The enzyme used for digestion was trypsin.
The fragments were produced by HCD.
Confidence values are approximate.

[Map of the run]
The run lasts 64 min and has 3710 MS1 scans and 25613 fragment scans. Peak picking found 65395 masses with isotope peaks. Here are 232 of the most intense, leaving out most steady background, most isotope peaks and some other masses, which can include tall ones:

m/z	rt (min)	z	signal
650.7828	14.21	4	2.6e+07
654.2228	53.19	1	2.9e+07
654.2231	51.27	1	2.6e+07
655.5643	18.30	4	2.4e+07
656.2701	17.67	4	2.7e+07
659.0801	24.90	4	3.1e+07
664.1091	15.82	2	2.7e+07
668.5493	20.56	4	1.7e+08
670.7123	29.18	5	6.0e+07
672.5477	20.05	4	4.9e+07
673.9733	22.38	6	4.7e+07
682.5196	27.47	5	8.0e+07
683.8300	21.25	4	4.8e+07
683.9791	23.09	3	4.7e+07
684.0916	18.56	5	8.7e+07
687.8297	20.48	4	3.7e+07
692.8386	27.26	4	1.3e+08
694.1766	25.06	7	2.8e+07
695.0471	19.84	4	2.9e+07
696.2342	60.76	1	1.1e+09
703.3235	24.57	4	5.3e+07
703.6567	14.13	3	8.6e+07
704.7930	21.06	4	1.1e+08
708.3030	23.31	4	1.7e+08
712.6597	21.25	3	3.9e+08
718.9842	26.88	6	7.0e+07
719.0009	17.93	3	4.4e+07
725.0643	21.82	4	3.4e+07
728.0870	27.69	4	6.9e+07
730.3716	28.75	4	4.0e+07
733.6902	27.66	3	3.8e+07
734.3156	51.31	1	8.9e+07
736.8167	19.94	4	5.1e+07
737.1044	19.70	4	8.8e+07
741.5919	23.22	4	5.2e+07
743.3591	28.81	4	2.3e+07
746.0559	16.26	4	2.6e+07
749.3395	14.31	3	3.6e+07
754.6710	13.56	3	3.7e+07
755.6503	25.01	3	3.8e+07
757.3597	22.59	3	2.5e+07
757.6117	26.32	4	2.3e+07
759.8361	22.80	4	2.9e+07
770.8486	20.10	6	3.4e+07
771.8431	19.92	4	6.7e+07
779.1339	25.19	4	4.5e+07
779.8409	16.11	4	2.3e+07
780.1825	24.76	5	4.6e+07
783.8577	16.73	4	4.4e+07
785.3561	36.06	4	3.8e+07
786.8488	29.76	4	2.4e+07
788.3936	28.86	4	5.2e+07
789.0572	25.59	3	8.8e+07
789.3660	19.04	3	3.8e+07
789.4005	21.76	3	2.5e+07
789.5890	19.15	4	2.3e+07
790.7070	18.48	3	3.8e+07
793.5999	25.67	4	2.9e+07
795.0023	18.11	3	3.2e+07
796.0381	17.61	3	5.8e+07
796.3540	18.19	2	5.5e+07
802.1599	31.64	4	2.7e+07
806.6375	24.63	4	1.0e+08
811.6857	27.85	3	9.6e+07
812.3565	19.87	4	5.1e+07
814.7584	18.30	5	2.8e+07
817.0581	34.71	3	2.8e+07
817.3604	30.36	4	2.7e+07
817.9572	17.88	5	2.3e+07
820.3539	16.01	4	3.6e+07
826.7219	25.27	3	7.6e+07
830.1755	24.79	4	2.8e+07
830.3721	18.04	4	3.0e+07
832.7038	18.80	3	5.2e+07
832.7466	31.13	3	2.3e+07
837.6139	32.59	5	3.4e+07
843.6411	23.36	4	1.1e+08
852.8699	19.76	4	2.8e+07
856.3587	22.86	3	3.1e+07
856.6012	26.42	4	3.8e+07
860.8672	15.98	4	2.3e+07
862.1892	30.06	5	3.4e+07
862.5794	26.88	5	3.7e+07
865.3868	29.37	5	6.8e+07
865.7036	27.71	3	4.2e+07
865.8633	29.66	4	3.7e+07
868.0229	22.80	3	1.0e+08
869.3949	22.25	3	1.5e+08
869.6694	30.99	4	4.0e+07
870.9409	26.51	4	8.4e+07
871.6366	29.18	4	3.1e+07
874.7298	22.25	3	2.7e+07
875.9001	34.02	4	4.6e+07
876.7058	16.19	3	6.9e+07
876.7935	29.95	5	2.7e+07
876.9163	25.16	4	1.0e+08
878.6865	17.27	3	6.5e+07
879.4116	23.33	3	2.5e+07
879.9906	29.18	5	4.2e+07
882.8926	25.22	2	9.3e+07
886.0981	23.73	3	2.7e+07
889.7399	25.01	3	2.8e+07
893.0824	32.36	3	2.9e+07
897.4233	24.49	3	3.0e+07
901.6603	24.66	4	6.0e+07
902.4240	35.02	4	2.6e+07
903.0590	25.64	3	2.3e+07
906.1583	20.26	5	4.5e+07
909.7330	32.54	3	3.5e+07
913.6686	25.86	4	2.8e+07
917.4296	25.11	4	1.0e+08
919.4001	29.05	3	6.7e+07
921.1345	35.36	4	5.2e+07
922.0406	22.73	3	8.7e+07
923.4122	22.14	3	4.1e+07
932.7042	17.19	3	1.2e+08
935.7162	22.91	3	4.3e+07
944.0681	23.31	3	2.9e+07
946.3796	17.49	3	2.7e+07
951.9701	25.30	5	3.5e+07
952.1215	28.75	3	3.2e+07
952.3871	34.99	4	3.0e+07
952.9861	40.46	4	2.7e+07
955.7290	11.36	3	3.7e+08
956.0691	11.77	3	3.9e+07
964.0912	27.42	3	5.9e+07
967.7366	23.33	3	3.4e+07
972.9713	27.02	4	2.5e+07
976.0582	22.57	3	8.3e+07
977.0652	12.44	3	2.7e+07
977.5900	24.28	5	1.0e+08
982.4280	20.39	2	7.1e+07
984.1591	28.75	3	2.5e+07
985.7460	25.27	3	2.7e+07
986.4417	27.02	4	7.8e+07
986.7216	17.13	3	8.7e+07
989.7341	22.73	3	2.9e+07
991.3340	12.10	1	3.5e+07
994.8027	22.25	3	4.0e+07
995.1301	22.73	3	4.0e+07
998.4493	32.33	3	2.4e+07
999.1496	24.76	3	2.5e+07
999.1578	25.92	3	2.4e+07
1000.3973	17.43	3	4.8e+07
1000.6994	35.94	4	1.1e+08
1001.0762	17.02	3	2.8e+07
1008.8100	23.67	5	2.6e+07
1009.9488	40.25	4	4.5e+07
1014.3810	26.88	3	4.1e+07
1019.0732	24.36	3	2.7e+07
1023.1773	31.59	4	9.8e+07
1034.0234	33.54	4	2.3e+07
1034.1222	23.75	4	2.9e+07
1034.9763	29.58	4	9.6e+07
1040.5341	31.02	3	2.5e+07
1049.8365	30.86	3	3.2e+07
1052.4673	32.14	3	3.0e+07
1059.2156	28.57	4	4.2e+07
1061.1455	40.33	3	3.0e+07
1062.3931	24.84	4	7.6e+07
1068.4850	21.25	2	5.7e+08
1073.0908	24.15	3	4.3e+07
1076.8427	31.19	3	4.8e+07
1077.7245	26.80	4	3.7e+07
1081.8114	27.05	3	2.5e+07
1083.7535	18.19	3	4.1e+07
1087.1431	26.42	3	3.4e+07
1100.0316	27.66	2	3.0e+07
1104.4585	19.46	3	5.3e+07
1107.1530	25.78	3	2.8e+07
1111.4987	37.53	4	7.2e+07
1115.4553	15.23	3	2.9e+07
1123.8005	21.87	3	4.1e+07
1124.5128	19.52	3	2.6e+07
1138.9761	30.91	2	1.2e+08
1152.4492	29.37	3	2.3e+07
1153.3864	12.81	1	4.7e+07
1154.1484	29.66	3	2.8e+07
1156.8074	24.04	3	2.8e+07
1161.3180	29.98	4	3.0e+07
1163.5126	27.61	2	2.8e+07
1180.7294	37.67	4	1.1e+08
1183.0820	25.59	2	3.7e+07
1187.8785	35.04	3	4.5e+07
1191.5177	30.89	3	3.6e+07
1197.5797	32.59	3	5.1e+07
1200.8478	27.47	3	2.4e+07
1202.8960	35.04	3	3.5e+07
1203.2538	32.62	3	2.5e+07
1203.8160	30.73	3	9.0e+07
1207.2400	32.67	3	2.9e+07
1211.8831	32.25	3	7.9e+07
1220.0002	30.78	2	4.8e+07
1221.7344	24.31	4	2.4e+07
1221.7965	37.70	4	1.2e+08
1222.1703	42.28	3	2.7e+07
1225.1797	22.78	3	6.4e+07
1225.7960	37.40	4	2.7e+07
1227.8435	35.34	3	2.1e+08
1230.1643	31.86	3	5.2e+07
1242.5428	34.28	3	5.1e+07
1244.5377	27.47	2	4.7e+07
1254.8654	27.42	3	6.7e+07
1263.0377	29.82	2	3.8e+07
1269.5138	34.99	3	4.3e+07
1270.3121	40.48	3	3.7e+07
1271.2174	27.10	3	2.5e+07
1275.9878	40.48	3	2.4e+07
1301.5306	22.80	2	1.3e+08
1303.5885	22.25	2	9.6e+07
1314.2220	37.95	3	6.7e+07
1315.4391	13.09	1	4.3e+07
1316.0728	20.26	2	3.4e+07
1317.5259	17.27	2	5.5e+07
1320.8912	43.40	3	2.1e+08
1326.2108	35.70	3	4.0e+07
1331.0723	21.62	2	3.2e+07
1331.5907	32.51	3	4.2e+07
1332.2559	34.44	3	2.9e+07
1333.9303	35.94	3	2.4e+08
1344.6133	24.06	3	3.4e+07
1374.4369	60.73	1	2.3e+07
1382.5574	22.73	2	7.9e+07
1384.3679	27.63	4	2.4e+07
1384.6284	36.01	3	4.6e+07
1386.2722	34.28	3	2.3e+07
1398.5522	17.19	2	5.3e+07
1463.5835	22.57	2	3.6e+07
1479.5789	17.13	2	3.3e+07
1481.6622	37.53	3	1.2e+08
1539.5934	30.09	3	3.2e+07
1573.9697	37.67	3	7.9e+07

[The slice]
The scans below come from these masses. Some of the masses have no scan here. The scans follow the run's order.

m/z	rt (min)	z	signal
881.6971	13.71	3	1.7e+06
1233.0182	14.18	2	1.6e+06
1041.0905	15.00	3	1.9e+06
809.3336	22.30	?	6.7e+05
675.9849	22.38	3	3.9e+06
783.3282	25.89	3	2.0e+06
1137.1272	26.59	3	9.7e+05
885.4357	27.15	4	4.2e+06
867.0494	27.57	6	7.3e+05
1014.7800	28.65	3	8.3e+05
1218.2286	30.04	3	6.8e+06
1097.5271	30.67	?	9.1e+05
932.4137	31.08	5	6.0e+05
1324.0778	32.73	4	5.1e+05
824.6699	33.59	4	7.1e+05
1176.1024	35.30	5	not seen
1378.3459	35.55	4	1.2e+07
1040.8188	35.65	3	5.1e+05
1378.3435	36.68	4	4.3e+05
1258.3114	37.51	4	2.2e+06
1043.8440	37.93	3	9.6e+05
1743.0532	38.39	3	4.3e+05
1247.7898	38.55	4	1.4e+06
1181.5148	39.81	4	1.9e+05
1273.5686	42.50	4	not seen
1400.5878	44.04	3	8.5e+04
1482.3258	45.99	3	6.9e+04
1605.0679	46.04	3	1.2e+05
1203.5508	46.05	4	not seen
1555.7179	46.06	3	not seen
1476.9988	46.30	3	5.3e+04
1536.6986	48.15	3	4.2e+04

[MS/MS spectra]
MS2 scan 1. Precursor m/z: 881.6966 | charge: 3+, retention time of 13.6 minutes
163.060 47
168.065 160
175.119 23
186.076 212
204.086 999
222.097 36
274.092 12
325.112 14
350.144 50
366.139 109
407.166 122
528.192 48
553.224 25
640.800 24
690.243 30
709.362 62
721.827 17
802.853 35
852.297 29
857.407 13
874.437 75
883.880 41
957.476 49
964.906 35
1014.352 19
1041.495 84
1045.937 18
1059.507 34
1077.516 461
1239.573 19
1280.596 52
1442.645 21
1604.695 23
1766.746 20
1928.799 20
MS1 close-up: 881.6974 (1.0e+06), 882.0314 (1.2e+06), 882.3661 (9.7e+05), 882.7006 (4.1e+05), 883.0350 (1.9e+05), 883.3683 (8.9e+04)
What each peak is: nothing assigned
Sequences that fit: none found

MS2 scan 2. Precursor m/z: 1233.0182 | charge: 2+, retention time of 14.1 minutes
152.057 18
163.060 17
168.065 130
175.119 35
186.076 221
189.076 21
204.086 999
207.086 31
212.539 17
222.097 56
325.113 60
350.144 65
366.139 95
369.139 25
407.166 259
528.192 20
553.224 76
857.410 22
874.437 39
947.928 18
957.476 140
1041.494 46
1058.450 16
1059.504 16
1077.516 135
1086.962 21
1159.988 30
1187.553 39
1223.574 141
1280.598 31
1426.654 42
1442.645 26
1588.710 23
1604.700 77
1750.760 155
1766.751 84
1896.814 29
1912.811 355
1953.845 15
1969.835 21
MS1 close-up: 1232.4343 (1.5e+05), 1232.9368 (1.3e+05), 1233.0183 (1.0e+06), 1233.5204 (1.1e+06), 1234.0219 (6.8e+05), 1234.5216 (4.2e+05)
What each peak is: nothing assigned
Sequences that fit: no confident match

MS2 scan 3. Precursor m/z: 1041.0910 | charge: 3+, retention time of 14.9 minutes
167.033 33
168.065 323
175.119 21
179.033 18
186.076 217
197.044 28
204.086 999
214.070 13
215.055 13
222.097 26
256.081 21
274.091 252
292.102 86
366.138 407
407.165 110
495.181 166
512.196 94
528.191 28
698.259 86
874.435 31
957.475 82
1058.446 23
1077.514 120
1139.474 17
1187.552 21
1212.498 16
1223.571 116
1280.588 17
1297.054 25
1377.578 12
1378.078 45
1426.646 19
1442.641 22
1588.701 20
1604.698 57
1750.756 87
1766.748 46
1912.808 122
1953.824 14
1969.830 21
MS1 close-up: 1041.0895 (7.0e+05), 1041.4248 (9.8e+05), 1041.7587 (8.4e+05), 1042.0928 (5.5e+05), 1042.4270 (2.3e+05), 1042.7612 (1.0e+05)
What each peak is: nothing assigned
Sequences that fit: not identified

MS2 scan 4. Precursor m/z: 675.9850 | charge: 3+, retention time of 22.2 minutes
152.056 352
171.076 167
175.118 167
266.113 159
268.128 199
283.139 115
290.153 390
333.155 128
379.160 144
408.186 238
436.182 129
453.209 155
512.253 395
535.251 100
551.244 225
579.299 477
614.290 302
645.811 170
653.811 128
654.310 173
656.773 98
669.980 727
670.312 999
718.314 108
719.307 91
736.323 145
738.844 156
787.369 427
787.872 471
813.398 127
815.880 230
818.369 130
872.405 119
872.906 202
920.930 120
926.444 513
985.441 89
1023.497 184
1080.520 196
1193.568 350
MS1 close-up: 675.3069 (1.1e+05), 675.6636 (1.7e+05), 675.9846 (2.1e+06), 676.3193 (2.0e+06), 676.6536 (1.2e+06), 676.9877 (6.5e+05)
What each peak is:
175.118,y1
579.299,y5
290.153,y5++
813.398,y7
926.444,y8
1023.497,y9
512.253,y9++
1080.520,y10
1193.568,y11
653.811,y12++
738.844,y14++
787.369,y15++
815.880,y16++
872.405,y17++
920.930,y18++
614.290,y18+++
283.139,b3
453.209,b5
266.113,b3-NH3
379.160,b4-NH3
436.182,b5-NH3
985.441,b11-H2O
669.980,prec-H2O+++
670.312,prec-NH3+++
171.076,internal-P[Oxidation]G
268.128,internal-GPP[Oxidation]
535.251,internal-PP[Oxidation]GPP[Oxidation]G
551.244,internal-P[Oxidation]GPP[Oxidation]GP[Oxidation]
654.310,y12++ iso1
787.872,y15++ iso1
872.906,y17++ iso1
Sequences that fit:
- QGPP[Oxidation]GPP[Oxidation]GP[Oxidation]P[Oxidation]GPP[Oxidation]SFP[Oxidation]GPHR 0.45
- QGPP[Oxidation]GP[Oxidation]P[Oxidation]GPP[Oxidation]GPP[Oxidation]SFP[Oxidation]GPHR 0.25
Same sequence; the site is what is uncertain.

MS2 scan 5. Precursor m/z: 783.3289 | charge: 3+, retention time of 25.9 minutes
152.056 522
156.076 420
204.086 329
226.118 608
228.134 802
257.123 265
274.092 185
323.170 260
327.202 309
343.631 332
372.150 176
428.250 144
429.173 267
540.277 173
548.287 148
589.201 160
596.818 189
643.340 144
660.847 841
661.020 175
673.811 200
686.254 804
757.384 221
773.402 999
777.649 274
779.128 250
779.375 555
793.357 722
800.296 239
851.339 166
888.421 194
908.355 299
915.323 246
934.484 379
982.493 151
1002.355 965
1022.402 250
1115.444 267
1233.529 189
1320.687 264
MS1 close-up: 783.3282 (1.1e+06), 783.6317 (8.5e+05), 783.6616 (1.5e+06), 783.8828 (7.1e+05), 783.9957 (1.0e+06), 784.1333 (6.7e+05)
What each peak is:
156.076,y1
257.123,y2
372.150,y3
429.173,y4
589.201,y5
686.254,y6
343.631,y6++
800.296,y7
915.323,y8
1002.355,y9
1115.444,y10
228.134,b2
327.202,b3
428.250,b4
643.340,b6
757.384,b7
888.421,b8
1233.529,b11
777.649,prec-NH3+++
Sequences that fit:
- VQVTSQNMGC[Carbamidomethyl]QISDNPC[Carbamidomethyl]GN[Deamidated]TH 0.99

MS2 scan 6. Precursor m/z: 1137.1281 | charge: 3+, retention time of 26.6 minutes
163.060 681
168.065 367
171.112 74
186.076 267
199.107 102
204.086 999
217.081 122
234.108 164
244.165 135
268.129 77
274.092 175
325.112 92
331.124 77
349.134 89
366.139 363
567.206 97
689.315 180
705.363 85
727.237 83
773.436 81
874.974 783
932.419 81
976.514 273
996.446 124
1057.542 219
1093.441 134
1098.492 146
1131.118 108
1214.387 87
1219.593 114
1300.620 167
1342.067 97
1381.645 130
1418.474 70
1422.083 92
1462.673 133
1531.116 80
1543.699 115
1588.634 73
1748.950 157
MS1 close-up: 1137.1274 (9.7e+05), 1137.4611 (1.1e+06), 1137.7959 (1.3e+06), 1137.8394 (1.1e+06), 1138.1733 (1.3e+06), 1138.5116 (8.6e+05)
What each peak is:
234.108,y2
349.134,y3
567.206,y5
727.237,y6
1214.387,y11
1418.474,y13
199.107,b2
689.315,b15++
932.419,b20++
996.446,b21++
1098.492,b23++
1342.067,b28++
1422.083,b29++
1531.116,b31++
1588.634,b32++
217.081,y2-NH3
331.124,y3-H2O
268.129,b3-H2O
1543.699,b17-H2O
171.112,a2
1131.118,prec-H2O+++
Sequences that fit:
- TPSLSSSGSSDGGTRPSSSQQGFGDDEAC[Carbamidomethyl]SMDTN 0.90

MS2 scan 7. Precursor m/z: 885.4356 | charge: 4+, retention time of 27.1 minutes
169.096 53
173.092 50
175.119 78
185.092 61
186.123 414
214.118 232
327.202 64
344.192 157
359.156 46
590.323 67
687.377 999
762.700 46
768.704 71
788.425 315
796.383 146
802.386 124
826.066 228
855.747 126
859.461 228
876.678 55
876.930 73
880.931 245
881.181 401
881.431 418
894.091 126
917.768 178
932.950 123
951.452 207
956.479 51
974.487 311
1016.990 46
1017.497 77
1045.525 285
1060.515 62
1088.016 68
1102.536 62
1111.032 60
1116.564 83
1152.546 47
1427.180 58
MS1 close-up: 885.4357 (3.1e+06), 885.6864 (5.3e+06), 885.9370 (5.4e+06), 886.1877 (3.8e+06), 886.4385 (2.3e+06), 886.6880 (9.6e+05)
What each peak is:
175.119,y1
590.323,y6
687.377,y7
344.192,y7++
788.425,y8
859.461,y9
974.487,y10
1045.525,y11
1116.564,y12
214.118,b2
327.202,b3
932.950,b19++
1016.990,b21++
1060.515,b22++
1111.032,b23++
855.747,b27+++
894.091,b28+++
917.768,b29+++
951.452,b30+++
956.479,y10-H2O
1152.546,b24-H2O++
186.123,a2
880.931,prec-H2O++++
881.181,prec-NH3++++
169.096,internal-PA
173.092,internal-TA
185.092,internal-PS
359.156,internal-TAAD
881.431,prec-NH3++++ iso1
1017.497,b21++ iso1
Sequences that fit:
- NVLSDSRPAM[Oxidation]APGSSHLGAPASTTTAADATPSGSLAR 0.90

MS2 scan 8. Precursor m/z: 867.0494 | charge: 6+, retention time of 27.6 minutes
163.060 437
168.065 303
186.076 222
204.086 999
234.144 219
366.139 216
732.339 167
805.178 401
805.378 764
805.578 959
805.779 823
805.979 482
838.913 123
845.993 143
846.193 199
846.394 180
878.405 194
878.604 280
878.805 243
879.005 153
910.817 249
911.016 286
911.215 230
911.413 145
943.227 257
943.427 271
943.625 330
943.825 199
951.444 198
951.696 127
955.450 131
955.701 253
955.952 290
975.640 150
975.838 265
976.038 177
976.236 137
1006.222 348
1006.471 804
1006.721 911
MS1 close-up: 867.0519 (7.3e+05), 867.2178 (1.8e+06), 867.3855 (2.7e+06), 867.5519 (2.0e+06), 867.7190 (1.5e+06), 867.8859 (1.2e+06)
What each peak is: nothing assigned
Sequences that fit: unassigned

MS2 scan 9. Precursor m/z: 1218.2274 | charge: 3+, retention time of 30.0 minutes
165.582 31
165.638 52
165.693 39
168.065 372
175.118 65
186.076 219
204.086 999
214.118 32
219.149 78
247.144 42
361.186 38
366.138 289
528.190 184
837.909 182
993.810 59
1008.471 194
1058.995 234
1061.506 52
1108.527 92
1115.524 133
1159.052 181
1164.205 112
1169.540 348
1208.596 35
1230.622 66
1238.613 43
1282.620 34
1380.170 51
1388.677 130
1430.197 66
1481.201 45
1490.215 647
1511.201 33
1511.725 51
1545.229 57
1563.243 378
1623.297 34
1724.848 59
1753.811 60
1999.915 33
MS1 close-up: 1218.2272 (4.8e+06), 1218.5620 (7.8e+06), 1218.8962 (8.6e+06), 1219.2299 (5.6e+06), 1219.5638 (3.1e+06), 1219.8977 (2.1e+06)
What each peak is:
175.118,y1
837.909,y14++
1008.471,y17++
1058.995,y18++
1108.527,y19++
1159.052,y20++
1208.596,y21++
247.144,b2
361.186,b3
219.149,a2
168.065,ox HexNAc-2H2O
186.076,ox HexNAc-H2O
204.086,ox HexNAc
366.138,ox HexHexNAc
528.190,ox Hex2HexNAc
993.810,Y1+++
1061.506,Y2+++
1115.524,Y3+++
1169.540,Y4+++
1388.677,Y0++
1490.215,Y1++
1563.243,Y1+Fuc++
1753.811,Y4++
214.118,internal-VN
Sequences that fit:
- FVNVTVTPEDQC[Carbamidomethyl]RPNNVC[Carbamidomethyl]TGVLTR and an N-glycan of composition HexNAc2Hex2Fuc1 (+876.322 Da), position not fixed by the fragments 0.90

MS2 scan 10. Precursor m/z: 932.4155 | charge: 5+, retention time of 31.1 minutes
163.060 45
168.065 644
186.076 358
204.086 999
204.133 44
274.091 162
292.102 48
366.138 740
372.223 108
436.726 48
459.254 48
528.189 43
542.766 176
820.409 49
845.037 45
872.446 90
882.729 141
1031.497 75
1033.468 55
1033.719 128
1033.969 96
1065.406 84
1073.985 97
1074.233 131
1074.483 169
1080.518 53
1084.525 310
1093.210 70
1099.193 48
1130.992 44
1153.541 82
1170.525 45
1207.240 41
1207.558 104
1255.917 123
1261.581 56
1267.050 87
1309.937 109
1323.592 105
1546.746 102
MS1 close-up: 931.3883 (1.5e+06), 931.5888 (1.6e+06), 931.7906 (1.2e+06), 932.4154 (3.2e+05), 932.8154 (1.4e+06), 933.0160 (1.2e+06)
What each peak is: nothing assigned
Sequences that fit: no confident match

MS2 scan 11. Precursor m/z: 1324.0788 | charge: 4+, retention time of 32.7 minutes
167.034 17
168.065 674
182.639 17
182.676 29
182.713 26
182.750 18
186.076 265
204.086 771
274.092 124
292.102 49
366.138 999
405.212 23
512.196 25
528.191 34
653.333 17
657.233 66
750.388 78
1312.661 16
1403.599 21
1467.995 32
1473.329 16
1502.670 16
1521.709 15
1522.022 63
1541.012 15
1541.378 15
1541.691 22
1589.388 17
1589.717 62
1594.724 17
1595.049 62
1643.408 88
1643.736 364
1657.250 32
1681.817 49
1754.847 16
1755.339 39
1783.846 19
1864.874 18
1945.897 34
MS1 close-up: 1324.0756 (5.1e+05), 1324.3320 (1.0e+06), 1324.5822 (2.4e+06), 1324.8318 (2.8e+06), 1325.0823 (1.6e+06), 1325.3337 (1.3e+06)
What each peak is: nothing assigned
Sequences that fit: unassigned

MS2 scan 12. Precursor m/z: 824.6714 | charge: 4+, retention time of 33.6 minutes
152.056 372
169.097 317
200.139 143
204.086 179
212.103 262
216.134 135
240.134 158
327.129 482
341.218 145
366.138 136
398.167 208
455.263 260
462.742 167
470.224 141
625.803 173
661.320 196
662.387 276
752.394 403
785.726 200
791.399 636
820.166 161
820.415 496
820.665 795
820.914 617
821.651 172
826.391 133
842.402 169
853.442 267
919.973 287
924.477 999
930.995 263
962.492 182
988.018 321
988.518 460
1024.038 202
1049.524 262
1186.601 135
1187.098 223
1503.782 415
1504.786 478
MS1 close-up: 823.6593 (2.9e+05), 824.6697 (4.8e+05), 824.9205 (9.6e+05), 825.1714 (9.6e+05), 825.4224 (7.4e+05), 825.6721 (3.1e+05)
What each peak is:
662.387,y6
962.492,y9
1049.524,y10
1503.782,y14
752.394,y14++
930.995,y18++
988.018,y19++
1186.601,y23++
791.399,y23+++
169.097,b2
240.134,b3
455.263,b5
853.442,b9
924.477,b10
462.742,b10++
625.803,b13++
661.320,b14++
1187.098,b25-H2O++
820.166,prec-H2O++++
820.415,prec-NH3++++
200.139,internal-AK
212.103,internal-PN
216.134,internal-SK
327.129,internal-PND
398.167,internal-APND
470.224,internal-PETAA
820.665,prec-NH3++++ iso1
820.914,prec-NH3++++ iso2
988.518,y19++ iso1
1504.786,y14 iso1
Sequences that fit:
- APASKPETAAPNDANGTAKPPFLSGENPFATVK 0.90

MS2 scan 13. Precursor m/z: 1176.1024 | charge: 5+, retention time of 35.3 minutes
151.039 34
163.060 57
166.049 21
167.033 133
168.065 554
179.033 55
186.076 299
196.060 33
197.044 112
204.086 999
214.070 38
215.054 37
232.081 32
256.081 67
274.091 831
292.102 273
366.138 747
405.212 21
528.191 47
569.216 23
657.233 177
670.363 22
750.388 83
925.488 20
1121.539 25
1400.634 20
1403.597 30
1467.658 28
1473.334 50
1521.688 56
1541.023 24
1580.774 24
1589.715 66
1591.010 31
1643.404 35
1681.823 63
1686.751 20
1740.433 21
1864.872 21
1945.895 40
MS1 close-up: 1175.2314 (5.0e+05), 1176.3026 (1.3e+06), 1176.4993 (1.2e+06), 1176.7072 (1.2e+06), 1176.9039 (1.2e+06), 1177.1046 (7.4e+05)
What each peak is: nothing assigned
Sequences that fit: none found

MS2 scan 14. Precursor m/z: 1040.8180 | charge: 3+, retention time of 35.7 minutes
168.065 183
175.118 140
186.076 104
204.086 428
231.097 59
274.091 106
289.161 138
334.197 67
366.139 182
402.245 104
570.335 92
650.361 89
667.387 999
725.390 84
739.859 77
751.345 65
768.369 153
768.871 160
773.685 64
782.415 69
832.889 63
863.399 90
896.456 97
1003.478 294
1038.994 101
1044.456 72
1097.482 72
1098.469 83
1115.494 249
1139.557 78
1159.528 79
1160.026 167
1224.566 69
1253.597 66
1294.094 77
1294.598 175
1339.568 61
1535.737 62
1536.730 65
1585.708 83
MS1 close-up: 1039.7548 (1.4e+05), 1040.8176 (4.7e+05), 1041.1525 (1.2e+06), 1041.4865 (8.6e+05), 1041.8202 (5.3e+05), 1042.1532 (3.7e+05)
What each peak is:
175.118,y1
289.161,y2
402.245,y3
570.335,y5
667.387,y6
334.197,y6++
782.415,y7
896.456,y8
1139.557,y10
1253.597,y11
739.859,y13++
1535.737,y14
768.369,y14++
832.889,y15++
1003.478,y18++
1038.994,y19++
1224.566,y22++
231.097,b2
1044.456,b9
1115.494,b10
1585.708,b14
650.361,y6-NH3
1097.482,b10-H2O
1098.469,b10-NH3
768.871,y14++ iso1
1536.730,y14 iso1
Sequences that fit:
- TENQSIQDQAPMLEGPQNGWNDPPALNR 0.99

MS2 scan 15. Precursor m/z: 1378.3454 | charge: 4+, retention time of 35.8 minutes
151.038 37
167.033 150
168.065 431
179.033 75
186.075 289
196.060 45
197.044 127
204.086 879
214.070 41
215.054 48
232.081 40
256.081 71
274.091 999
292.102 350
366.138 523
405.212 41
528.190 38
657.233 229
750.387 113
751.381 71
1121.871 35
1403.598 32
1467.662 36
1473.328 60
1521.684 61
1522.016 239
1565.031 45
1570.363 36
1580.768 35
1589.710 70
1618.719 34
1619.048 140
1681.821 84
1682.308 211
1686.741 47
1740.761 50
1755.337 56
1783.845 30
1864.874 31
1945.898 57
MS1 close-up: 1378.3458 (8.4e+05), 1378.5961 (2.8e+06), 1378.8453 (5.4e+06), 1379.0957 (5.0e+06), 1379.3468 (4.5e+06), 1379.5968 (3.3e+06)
What each peak is: nothing assigned
Sequences that fit: unidentified

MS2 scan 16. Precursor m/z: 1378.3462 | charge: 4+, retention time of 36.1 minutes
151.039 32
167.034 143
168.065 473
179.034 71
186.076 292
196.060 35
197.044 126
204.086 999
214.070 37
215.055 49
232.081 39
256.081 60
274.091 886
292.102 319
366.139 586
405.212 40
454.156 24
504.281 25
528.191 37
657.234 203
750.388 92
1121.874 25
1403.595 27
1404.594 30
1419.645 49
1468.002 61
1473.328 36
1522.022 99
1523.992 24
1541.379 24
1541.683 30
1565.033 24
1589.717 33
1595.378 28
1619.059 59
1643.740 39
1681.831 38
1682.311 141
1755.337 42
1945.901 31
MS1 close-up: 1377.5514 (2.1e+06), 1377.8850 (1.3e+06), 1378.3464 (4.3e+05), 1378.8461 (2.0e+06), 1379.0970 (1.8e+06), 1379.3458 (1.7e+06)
What each peak is: nothing assigned
Sequences that fit: unassigned

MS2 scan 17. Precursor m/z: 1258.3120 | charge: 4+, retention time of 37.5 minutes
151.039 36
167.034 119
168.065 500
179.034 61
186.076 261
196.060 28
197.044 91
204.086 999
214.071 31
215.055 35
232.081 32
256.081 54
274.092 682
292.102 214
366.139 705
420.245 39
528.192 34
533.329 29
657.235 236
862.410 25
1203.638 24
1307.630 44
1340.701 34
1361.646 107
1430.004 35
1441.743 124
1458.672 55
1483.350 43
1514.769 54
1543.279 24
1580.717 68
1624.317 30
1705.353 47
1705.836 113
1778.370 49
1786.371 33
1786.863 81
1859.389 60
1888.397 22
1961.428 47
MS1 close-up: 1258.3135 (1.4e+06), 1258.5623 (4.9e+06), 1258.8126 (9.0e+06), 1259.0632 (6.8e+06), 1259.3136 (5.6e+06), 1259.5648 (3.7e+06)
What each peak is: nothing assigned
Sequences that fit: no confident match

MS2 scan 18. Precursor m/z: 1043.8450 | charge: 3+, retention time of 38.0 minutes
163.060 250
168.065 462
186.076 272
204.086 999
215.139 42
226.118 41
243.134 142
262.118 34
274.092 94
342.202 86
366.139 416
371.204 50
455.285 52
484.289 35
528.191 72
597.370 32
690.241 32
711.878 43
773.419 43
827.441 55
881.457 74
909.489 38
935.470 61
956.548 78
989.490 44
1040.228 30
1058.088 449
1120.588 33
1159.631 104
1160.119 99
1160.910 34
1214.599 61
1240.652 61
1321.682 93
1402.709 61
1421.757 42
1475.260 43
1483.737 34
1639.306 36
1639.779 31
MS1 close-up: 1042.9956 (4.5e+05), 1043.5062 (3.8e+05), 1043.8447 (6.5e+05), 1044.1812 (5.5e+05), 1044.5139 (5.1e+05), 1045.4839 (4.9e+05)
What each peak is:
371.204,y3
484.289,y4
597.370,y5
243.134,b2
342.202,b3
455.285,b4
215.139,a2
168.065,ox HexNAc-2H2O
186.076,ox HexNAc-H2O
204.086,ox HexNAc
366.139,ox HexHexNAc
528.191,ox Hex2HexNAc
773.419,Y2+++
827.441,Y3+++
881.457,Y4+++
935.470,Y5+++
956.548,Y0++
1058.088,Y1++
1159.631,Y2++
1240.652,Y3++
1321.682,Y4++
1402.709,Y5++
Sequences that fit:
- IEVLVSNATQFIILHSK carrying about 1216 Da of N-glycan of unsettled composition, taking the precursor as the M+1 isotope peak 0.90

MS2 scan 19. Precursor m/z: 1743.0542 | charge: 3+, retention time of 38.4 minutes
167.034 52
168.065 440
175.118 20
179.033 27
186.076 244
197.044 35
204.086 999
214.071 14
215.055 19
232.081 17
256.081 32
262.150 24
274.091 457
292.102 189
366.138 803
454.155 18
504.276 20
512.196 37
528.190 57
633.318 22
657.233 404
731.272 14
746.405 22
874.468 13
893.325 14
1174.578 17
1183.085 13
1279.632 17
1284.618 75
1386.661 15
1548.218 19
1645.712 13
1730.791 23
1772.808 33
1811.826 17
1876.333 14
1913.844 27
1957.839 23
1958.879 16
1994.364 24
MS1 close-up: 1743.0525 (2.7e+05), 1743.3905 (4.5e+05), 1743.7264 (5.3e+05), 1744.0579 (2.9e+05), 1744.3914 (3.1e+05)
What each peak is:
175.118,y1
262.150,y2
504.276,y4
633.318,y5
746.405,y6
874.468,y7
1279.632,y11
168.065,ox HexNAc-2H2O
186.076,ox HexNAc-H2O
204.086,ox HexNAc
274.091,ox NeuAc-H2O
292.102,ox NeuAc
366.138,ox HexHexNAc
512.196,ox HexHexNAcFuc
528.190,ox Hex2HexNAc
657.233,ox HexHexNAcNeuAc
1183.085,Y0++
1284.618,Y1++
1548.218,Y4++
Sequences that fit:
- AALAAFNAQNNGSNFQLEEISR with an N-glycan of about 2862 Da, composition not settled 0.90

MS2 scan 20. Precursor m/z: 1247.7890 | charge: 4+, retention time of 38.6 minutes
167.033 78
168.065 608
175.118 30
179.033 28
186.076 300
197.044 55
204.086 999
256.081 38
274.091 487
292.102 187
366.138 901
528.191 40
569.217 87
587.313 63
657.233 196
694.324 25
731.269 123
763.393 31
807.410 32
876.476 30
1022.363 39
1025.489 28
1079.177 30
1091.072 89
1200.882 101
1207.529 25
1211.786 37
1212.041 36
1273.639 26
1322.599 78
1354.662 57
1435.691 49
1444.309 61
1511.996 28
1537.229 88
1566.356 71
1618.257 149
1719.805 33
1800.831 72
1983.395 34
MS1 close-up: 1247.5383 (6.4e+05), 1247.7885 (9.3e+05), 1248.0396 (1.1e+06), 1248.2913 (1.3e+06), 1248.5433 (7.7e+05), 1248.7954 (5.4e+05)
What each peak is: nothing assigned
Sequences that fit: no reliable match

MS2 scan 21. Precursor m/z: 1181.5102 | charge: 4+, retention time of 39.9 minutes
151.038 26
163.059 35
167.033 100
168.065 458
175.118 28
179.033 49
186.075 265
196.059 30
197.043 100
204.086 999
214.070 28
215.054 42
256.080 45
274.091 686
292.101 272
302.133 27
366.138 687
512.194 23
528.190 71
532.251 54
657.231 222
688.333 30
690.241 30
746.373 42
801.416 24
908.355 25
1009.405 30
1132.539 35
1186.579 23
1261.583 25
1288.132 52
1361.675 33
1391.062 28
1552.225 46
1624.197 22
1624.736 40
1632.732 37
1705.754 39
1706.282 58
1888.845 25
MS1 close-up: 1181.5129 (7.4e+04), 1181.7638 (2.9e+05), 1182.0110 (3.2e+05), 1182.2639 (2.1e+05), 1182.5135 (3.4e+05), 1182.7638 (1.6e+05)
What each peak is: nothing assigned
Sequences that fit: no peptide assigned

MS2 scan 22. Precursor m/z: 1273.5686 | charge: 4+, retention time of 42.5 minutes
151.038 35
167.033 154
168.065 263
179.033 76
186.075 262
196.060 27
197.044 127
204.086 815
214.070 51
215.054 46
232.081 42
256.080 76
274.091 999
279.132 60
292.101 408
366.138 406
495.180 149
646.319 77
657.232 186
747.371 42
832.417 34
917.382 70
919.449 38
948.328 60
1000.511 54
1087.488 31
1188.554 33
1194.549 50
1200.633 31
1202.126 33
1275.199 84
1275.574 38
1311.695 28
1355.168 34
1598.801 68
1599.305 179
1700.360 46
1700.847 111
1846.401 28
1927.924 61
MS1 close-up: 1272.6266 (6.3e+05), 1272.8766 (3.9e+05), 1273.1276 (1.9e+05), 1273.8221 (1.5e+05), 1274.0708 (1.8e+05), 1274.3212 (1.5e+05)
What each peak is: nothing assigned
Sequences that fit: none found

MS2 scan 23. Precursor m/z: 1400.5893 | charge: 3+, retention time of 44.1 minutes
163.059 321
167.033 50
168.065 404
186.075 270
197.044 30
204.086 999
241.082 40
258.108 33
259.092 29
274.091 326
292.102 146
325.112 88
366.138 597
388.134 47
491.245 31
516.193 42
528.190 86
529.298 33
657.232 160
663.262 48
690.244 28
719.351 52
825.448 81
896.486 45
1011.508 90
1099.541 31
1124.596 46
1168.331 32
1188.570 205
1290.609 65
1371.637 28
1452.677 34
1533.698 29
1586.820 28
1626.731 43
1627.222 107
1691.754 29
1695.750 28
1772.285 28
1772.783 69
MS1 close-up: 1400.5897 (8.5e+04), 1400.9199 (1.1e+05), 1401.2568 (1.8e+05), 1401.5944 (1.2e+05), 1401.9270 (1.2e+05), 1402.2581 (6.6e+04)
What each peak is: nothing assigned
Sequences that fit: unassigned

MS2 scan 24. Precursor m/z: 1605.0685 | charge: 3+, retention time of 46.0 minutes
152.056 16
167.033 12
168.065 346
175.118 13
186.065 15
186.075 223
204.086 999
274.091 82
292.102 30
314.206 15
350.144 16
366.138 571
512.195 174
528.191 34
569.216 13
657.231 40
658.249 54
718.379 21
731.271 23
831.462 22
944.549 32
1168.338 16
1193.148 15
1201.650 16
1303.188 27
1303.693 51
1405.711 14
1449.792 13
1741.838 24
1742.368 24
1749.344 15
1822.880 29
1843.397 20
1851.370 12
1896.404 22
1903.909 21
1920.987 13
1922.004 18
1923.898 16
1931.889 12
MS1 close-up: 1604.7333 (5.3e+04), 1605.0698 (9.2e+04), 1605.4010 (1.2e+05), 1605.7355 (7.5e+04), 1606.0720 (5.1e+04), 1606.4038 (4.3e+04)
What each peak is:
175.118,y1
718.379,y6
831.462,y7
944.549,y8
1449.792,y13
314.206,b3
168.065,ox HexNAc-2H2O
186.075,ox HexNAc-H2O
204.086,ox HexNAc
274.091,ox NeuAc-H2O
292.102,ox NeuAc
366.138,ox HexHexNAc
512.195,ox HexHexNAcFuc
528.191,ox Hex2HexNAc
657.231,ox HexHexNAcNeuAc
1201.650,Y0++
1303.188,Y1++
1303.693,Y1++ iso1
Sequences that fit:
- LSLLEEPGNGTFTVILNQLTSR plus an N-glycan near 2409 Da; its composition is open, taking the precursor as the M+2 isotope peak 0.90

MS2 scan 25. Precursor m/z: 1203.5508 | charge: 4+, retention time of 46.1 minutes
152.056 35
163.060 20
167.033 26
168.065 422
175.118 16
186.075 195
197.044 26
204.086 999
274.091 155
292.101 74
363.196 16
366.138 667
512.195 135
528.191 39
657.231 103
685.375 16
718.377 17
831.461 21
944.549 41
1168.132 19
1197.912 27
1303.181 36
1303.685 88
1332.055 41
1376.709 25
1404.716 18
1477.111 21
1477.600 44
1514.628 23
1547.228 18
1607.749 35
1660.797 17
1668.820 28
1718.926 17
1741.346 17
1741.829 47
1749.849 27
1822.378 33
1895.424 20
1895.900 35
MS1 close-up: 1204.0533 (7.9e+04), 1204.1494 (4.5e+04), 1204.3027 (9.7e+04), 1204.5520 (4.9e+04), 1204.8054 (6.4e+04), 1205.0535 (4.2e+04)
What each peak is:
175.118,y1
363.196,y3
718.377,y6
831.461,y7
944.549,y8
685.375,b6
168.065,ox HexNAc-2H2O
186.075,ox HexNAc-H2O
204.086,ox HexNAc
274.091,ox NeuAc-H2O
292.101,ox NeuAc
366.138,ox HexHexNAc
512.195,ox HexHexNAcFuc
528.191,ox Hex2HexNAc
657.231,ox HexHexNAcNeuAc
1303.181,Y1++
1404.716,Y2++
1303.685,Y1++ iso1
Sequences that fit:
- LSLLEEPGNGTFTVILNQLTSR with an N-glycan of about 2409 Da, composition not settled 0.90

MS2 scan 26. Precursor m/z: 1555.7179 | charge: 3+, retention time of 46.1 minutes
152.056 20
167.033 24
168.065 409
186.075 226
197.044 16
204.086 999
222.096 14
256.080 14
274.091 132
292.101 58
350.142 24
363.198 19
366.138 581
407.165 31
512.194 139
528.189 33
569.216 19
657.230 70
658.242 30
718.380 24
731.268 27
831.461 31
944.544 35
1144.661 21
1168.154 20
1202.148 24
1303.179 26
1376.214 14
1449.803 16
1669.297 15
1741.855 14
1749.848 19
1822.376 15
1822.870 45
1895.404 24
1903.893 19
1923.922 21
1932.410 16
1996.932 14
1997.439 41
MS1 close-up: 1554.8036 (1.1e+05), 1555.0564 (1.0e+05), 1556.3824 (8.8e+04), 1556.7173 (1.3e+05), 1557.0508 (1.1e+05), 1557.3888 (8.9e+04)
What each peak is:
363.198,y3
718.380,y6
831.461,y7
944.544,y8
1144.661,y10
1449.803,y13
168.065,ox HexNAc-2H2O
186.075,ox HexNAc-H2O
204.086,ox HexNAc
274.091,ox NeuAc-H2O
292.101,ox NeuAc
366.138,ox HexHexNAc
512.194,ox HexHexNAcFuc
528.189,ox Hex2HexNAc
657.230,ox HexHexNAcNeuAc
1303.179,Y1++
1376.214,Y1+Fuc++
Sequences that fit:
- LSLLEEPGN[Glycan:HexNAc5Hex5Fuc1NeuAc1]GTFTVILNQLTSR 0.90

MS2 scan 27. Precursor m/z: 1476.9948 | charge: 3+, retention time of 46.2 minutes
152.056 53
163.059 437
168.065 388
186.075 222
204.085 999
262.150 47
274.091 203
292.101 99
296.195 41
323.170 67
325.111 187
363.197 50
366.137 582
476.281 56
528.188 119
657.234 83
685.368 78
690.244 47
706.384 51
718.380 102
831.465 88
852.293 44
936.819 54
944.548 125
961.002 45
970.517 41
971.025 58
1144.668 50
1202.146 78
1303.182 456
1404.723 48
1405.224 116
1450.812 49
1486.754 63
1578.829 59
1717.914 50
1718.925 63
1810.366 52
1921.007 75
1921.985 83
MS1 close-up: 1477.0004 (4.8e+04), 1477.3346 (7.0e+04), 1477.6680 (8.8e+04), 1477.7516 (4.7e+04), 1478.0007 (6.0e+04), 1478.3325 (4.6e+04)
What each peak is:
262.150,y2
363.197,y3
476.281,y4
718.380,y6
831.465,y7
944.548,y8
1144.668,y10
1717.914,y16
685.368,b6
296.195,b3-H2O
168.065,ox HexNAc-2H2O
186.075,ox HexNAc-H2O
204.085,ox HexNAc
366.137,ox HexHexNAc
528.188,ox Hex2HexNAc
936.819,Y2+++
1303.182,Y1++
1404.723,Y2++
1405.224,Y2++ iso1
1718.925,y16 iso1
Sequences that fit:
- LSLLEEPGNGTFTVILNQLTSR carrying about 2027 Da of N-glycan of unsettled composition 0.90

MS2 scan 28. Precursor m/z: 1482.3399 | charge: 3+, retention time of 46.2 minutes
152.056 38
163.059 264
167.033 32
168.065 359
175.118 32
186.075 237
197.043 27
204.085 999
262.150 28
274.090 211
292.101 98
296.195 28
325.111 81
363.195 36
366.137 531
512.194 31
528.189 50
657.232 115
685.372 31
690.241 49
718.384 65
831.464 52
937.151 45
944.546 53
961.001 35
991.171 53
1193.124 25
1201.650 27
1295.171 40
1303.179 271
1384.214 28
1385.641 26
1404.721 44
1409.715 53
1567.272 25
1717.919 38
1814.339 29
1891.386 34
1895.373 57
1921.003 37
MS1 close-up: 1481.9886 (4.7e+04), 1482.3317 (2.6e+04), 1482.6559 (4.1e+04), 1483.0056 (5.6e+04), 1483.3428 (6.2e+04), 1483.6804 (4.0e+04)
What each peak is:
175.118,y1
262.150,y2
363.195,y3
718.384,y6
831.464,y7
944.546,y8
1717.919,y16
685.372,b6
296.195,b3-H2O
168.065,ox HexNAc-2H2O
186.075,ox HexNAc-H2O
204.085,ox HexNAc
274.090,ox NeuAc-H2O
292.101,ox NeuAc
366.137,ox HexHexNAc
528.189,ox Hex2HexNAc
657.232,ox HexHexNAcNeuAc
1201.650,Y0++
1303.179,Y1++
1404.721,Y2++
Sequences that fit:
- LSLLEEPGNGTFTVILNQLTSR with an N-glycan of about 2043 Da, composition not settled 0.90

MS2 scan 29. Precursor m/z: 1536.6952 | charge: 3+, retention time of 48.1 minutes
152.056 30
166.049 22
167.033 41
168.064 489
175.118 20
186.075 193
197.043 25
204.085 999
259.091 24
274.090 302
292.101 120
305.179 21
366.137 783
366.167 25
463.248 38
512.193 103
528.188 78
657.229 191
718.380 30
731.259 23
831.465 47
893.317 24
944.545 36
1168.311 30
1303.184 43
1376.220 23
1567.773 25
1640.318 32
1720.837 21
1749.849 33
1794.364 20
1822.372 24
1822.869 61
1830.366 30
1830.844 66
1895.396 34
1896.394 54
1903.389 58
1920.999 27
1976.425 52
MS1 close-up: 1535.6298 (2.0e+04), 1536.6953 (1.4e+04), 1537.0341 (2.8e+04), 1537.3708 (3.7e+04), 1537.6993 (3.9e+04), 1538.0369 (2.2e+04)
What each peak is: nothing assigned
Sequences that fit: unknown

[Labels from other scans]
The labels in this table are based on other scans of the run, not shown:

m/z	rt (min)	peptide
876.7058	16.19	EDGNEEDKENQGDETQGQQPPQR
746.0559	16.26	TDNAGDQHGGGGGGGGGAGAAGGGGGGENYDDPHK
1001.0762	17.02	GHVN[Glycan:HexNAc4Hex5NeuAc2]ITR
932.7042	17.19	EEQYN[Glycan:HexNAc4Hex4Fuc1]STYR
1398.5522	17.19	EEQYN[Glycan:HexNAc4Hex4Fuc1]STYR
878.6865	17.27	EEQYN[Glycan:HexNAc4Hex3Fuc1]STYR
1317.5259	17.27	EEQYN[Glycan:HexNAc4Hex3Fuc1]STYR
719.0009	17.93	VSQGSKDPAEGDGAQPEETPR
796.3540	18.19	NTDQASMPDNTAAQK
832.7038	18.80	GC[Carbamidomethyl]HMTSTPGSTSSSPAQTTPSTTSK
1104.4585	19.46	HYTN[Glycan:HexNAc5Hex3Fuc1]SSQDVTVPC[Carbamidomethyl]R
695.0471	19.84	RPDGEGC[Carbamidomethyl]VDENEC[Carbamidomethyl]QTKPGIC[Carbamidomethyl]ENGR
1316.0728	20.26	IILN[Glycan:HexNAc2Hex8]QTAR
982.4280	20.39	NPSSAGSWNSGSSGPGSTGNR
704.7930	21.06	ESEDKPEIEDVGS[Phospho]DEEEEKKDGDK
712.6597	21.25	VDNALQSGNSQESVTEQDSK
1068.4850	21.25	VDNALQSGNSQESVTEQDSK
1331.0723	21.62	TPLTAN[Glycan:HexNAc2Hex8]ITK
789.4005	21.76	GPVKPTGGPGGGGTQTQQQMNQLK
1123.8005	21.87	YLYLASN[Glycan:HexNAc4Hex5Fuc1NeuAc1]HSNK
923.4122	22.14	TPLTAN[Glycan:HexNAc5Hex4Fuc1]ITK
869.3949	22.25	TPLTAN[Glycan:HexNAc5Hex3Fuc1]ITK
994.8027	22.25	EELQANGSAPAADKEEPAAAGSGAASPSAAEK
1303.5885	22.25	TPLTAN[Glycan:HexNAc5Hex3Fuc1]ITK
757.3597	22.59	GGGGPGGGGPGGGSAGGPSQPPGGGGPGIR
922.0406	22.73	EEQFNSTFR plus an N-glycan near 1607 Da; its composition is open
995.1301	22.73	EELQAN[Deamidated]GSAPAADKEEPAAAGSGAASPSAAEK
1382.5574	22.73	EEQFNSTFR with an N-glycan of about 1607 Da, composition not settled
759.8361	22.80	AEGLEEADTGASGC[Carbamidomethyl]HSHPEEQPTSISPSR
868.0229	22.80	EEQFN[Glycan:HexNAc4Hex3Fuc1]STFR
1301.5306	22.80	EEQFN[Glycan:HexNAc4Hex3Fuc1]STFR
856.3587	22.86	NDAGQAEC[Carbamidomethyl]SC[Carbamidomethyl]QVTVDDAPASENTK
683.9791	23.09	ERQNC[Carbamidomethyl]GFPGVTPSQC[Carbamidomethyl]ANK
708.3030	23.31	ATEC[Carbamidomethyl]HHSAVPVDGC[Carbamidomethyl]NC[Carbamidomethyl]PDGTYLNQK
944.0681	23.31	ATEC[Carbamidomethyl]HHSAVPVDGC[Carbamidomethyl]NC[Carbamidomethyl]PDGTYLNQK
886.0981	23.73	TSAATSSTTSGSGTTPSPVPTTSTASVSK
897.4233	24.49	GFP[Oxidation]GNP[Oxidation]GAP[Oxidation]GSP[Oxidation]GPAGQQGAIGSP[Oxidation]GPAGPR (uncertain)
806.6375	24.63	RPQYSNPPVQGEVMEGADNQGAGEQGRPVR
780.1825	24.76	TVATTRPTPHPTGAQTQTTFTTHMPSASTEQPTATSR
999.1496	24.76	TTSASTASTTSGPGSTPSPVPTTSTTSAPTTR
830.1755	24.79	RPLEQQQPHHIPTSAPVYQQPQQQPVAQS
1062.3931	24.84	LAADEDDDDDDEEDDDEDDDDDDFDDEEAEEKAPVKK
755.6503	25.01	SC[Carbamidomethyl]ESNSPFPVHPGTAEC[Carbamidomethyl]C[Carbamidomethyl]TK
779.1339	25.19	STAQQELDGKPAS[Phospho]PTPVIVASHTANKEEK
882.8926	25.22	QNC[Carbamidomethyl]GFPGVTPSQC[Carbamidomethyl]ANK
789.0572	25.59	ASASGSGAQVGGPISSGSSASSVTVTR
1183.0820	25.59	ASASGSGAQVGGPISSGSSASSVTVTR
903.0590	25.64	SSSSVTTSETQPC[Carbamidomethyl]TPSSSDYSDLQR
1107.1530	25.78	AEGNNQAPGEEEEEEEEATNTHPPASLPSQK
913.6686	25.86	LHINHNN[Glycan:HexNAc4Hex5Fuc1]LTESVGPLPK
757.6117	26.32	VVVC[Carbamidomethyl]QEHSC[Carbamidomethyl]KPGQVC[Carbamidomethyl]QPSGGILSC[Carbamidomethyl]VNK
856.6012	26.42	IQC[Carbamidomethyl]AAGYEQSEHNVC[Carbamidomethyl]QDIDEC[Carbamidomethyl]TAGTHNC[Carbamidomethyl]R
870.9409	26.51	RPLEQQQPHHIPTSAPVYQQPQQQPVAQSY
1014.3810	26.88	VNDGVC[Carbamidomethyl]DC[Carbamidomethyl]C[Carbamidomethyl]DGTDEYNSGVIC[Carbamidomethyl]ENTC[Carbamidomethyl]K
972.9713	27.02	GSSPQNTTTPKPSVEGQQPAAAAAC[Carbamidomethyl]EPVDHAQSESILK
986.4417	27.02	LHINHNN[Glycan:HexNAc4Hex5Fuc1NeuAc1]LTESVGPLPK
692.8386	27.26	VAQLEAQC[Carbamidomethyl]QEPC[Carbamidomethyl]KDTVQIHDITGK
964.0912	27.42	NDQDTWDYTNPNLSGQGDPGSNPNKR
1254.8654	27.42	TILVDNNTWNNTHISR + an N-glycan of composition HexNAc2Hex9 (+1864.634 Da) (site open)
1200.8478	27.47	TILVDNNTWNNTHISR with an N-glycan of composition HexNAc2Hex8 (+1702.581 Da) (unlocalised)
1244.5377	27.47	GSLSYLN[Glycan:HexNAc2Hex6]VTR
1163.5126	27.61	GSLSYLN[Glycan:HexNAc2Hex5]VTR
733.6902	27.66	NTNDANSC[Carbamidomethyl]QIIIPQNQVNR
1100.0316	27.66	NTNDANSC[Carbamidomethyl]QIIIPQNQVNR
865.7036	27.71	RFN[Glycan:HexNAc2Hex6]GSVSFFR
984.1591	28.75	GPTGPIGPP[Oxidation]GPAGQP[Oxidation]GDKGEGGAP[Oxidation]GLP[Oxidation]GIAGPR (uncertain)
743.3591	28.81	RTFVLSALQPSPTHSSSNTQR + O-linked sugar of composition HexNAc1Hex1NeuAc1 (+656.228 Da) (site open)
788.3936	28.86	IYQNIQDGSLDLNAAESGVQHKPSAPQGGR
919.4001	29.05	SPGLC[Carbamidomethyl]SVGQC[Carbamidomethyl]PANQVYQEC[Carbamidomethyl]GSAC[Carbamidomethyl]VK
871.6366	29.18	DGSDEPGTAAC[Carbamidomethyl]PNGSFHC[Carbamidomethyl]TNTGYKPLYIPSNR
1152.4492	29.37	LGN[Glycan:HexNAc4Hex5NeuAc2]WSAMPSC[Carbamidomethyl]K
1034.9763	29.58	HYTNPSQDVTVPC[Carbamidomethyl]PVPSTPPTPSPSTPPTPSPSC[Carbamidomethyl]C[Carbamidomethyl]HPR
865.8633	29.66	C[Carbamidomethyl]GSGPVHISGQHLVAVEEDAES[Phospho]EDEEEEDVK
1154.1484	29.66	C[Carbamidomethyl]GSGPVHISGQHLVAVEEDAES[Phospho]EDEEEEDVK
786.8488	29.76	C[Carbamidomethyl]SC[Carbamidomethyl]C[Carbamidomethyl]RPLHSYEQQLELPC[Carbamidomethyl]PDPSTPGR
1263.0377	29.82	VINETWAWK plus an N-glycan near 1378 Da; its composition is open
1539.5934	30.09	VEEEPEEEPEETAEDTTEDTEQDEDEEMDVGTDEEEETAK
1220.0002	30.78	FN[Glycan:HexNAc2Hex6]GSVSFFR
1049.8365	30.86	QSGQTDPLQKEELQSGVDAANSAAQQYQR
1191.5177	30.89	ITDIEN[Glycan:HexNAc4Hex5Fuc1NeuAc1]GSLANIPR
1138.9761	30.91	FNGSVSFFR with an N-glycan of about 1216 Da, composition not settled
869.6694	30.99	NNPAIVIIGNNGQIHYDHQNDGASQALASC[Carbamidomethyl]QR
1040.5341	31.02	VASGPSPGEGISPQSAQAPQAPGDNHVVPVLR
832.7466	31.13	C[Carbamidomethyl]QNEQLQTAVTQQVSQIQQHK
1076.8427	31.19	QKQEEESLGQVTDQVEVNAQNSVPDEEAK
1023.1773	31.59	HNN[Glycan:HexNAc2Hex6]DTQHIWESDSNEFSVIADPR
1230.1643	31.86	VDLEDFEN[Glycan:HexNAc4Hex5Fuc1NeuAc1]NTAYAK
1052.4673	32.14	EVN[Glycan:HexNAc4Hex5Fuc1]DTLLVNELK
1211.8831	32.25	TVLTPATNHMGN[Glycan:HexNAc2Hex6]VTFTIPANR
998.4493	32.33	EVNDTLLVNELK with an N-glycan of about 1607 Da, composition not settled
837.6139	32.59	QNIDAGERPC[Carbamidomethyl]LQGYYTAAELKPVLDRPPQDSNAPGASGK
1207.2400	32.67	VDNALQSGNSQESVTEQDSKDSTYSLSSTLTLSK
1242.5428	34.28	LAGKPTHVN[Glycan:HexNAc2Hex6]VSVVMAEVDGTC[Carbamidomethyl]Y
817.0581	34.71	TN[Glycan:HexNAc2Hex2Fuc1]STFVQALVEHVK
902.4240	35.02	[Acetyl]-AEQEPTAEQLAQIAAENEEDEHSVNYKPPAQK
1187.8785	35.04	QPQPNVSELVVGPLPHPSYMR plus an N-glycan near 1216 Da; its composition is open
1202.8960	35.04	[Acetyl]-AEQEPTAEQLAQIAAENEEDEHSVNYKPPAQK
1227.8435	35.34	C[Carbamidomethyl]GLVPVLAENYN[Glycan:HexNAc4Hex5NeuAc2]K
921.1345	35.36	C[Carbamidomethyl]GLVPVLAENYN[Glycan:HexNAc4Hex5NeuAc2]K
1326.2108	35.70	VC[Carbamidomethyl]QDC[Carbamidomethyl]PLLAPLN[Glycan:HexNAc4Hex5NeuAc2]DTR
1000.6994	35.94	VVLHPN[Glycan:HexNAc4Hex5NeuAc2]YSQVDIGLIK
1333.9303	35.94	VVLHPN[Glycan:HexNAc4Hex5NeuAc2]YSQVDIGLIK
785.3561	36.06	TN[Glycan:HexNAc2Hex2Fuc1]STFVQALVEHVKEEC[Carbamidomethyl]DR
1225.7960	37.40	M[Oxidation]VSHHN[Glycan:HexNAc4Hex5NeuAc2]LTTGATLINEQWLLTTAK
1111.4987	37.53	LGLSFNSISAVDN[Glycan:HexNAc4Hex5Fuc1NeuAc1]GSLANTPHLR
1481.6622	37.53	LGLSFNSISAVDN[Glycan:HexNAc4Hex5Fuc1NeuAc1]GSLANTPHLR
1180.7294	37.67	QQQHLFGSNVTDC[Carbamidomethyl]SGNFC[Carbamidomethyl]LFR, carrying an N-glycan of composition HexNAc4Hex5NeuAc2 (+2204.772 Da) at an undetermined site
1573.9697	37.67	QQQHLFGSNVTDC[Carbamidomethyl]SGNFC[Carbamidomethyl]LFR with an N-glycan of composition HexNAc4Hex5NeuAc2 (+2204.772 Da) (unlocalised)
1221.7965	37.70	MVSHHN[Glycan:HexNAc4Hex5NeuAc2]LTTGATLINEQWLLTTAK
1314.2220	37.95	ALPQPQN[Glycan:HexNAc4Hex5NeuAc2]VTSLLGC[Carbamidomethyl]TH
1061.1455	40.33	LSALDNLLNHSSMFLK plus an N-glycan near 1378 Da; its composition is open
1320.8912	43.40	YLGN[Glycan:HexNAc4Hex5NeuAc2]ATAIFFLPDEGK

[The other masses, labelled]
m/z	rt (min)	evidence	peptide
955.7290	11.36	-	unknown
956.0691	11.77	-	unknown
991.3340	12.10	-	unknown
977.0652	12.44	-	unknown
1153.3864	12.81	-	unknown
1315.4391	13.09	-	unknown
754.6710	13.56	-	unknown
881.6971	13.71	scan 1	unknown
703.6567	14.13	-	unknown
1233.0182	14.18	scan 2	unknown
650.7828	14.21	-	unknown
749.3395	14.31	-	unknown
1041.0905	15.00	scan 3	unknown
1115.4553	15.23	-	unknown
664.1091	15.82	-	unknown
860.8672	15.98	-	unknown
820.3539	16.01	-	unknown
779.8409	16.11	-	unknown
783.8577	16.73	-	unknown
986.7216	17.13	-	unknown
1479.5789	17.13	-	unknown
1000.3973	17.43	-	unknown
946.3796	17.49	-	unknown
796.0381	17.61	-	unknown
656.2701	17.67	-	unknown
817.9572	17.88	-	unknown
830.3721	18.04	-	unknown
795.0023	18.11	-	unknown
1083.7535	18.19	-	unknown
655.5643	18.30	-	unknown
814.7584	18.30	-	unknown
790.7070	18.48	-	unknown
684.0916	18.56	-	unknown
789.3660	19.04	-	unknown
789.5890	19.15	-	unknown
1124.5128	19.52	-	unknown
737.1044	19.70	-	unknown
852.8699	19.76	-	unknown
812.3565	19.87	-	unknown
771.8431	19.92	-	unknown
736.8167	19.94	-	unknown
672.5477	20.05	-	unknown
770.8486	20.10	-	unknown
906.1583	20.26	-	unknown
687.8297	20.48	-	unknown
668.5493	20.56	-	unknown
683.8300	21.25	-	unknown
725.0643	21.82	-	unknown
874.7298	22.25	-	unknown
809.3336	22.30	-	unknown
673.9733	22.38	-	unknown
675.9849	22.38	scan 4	QGPP[Oxidation]GPP[Oxidation]GP[Oxidation]P[Oxidation]GPP[Oxidation]SFP[Oxidation]GPHR (only a guess)
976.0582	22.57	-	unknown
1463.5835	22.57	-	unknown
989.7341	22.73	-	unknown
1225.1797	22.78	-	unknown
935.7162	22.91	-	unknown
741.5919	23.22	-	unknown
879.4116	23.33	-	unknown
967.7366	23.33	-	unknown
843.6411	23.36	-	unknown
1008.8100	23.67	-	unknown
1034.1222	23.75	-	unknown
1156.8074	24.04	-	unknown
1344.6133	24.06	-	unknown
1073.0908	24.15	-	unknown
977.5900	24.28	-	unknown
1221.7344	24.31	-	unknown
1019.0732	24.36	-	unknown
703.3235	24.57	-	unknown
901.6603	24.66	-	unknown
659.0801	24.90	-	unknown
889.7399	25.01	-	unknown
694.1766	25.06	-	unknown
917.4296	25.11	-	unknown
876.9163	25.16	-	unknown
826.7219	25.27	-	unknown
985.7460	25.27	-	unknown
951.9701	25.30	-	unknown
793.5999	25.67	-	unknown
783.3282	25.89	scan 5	VQVTSQNMGC[Carbamidomethyl]QISDNPC[Carbamidomethyl]GN[Deamidated]TH
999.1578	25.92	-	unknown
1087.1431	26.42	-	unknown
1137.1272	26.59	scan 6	TPSLSSSGSSDGGTRPSSSQQGFGDDEAC[Carbamidomethyl]SMDTN
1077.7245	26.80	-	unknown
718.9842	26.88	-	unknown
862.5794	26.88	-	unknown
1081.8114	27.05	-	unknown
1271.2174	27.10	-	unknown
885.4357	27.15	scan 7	NVLSDSRPAM[Oxidation]APGSSHLGAPASTTTAADATPSGSLAR
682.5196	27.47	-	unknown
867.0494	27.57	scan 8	unknown
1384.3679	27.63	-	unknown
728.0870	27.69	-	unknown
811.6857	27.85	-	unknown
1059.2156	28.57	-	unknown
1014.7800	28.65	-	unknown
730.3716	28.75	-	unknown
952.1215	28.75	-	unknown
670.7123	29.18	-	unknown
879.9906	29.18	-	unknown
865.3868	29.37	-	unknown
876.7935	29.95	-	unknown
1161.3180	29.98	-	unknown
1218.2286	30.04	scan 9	FVNVTVTPEDQC[Carbamidomethyl]RPNNVC[Carbamidomethyl]TGVLTR with an N-glycan of composition HexNAc2Hex2Fuc1 (+876.322 Da) (unlocalised)
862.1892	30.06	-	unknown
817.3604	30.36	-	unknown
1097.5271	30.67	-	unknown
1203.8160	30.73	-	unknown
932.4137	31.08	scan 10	unknown
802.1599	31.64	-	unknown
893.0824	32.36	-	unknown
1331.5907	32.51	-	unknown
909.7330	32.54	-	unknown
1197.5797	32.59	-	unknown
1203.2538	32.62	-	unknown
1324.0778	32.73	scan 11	unknown
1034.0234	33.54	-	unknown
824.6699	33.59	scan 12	APASKPETAAPNDANGTAKPPFLSGENPFATVK
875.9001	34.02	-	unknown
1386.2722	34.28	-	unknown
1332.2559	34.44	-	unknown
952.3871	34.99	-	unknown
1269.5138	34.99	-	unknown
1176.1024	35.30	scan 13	unknown
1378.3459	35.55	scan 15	unknown
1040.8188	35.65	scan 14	TENQSIQDQAPMLEGPQNGWNDPPALNR
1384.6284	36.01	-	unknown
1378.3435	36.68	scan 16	unknown
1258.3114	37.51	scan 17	unknown
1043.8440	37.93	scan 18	IEVLVSNATQFIILHSK, glycosylated (about 1216 Da of glycan, composition uncertain), taking the precursor as the M+1 isotope peak
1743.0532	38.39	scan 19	AALAAFNAQNNGSNFQLEEISR plus an N-glycan near 2862 Da; its composition is open
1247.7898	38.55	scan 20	unknown
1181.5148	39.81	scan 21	unknown
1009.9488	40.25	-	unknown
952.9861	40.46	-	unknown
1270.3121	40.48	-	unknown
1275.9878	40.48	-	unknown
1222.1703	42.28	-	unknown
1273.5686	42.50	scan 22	unknown
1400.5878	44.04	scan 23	unknown
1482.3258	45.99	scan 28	LSLLEEPGNGTFTVILNQLTSR carrying about 2043 Da of N-glycan of unsettled composition
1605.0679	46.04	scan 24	LSLLEEPGNGTFTVILNQLTSR carrying about 2409 Da of N-glycan of unsettled composition, taking the precursor as the M+2 isotope peak
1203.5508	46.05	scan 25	LSLLEEPGNGTFTVILNQLTSR plus an N-glycan near 2409 Da; its composition is open
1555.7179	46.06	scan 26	LSLLEEPGN[Glycan:HexNAc5Hex5Fuc1NeuAc1]GTFTVILNQLTSR
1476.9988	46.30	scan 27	LSLLEEPGNGTFTVILNQLTSR, glycosylated (about 2027 Da of glycan, composition uncertain)
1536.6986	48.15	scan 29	unknown
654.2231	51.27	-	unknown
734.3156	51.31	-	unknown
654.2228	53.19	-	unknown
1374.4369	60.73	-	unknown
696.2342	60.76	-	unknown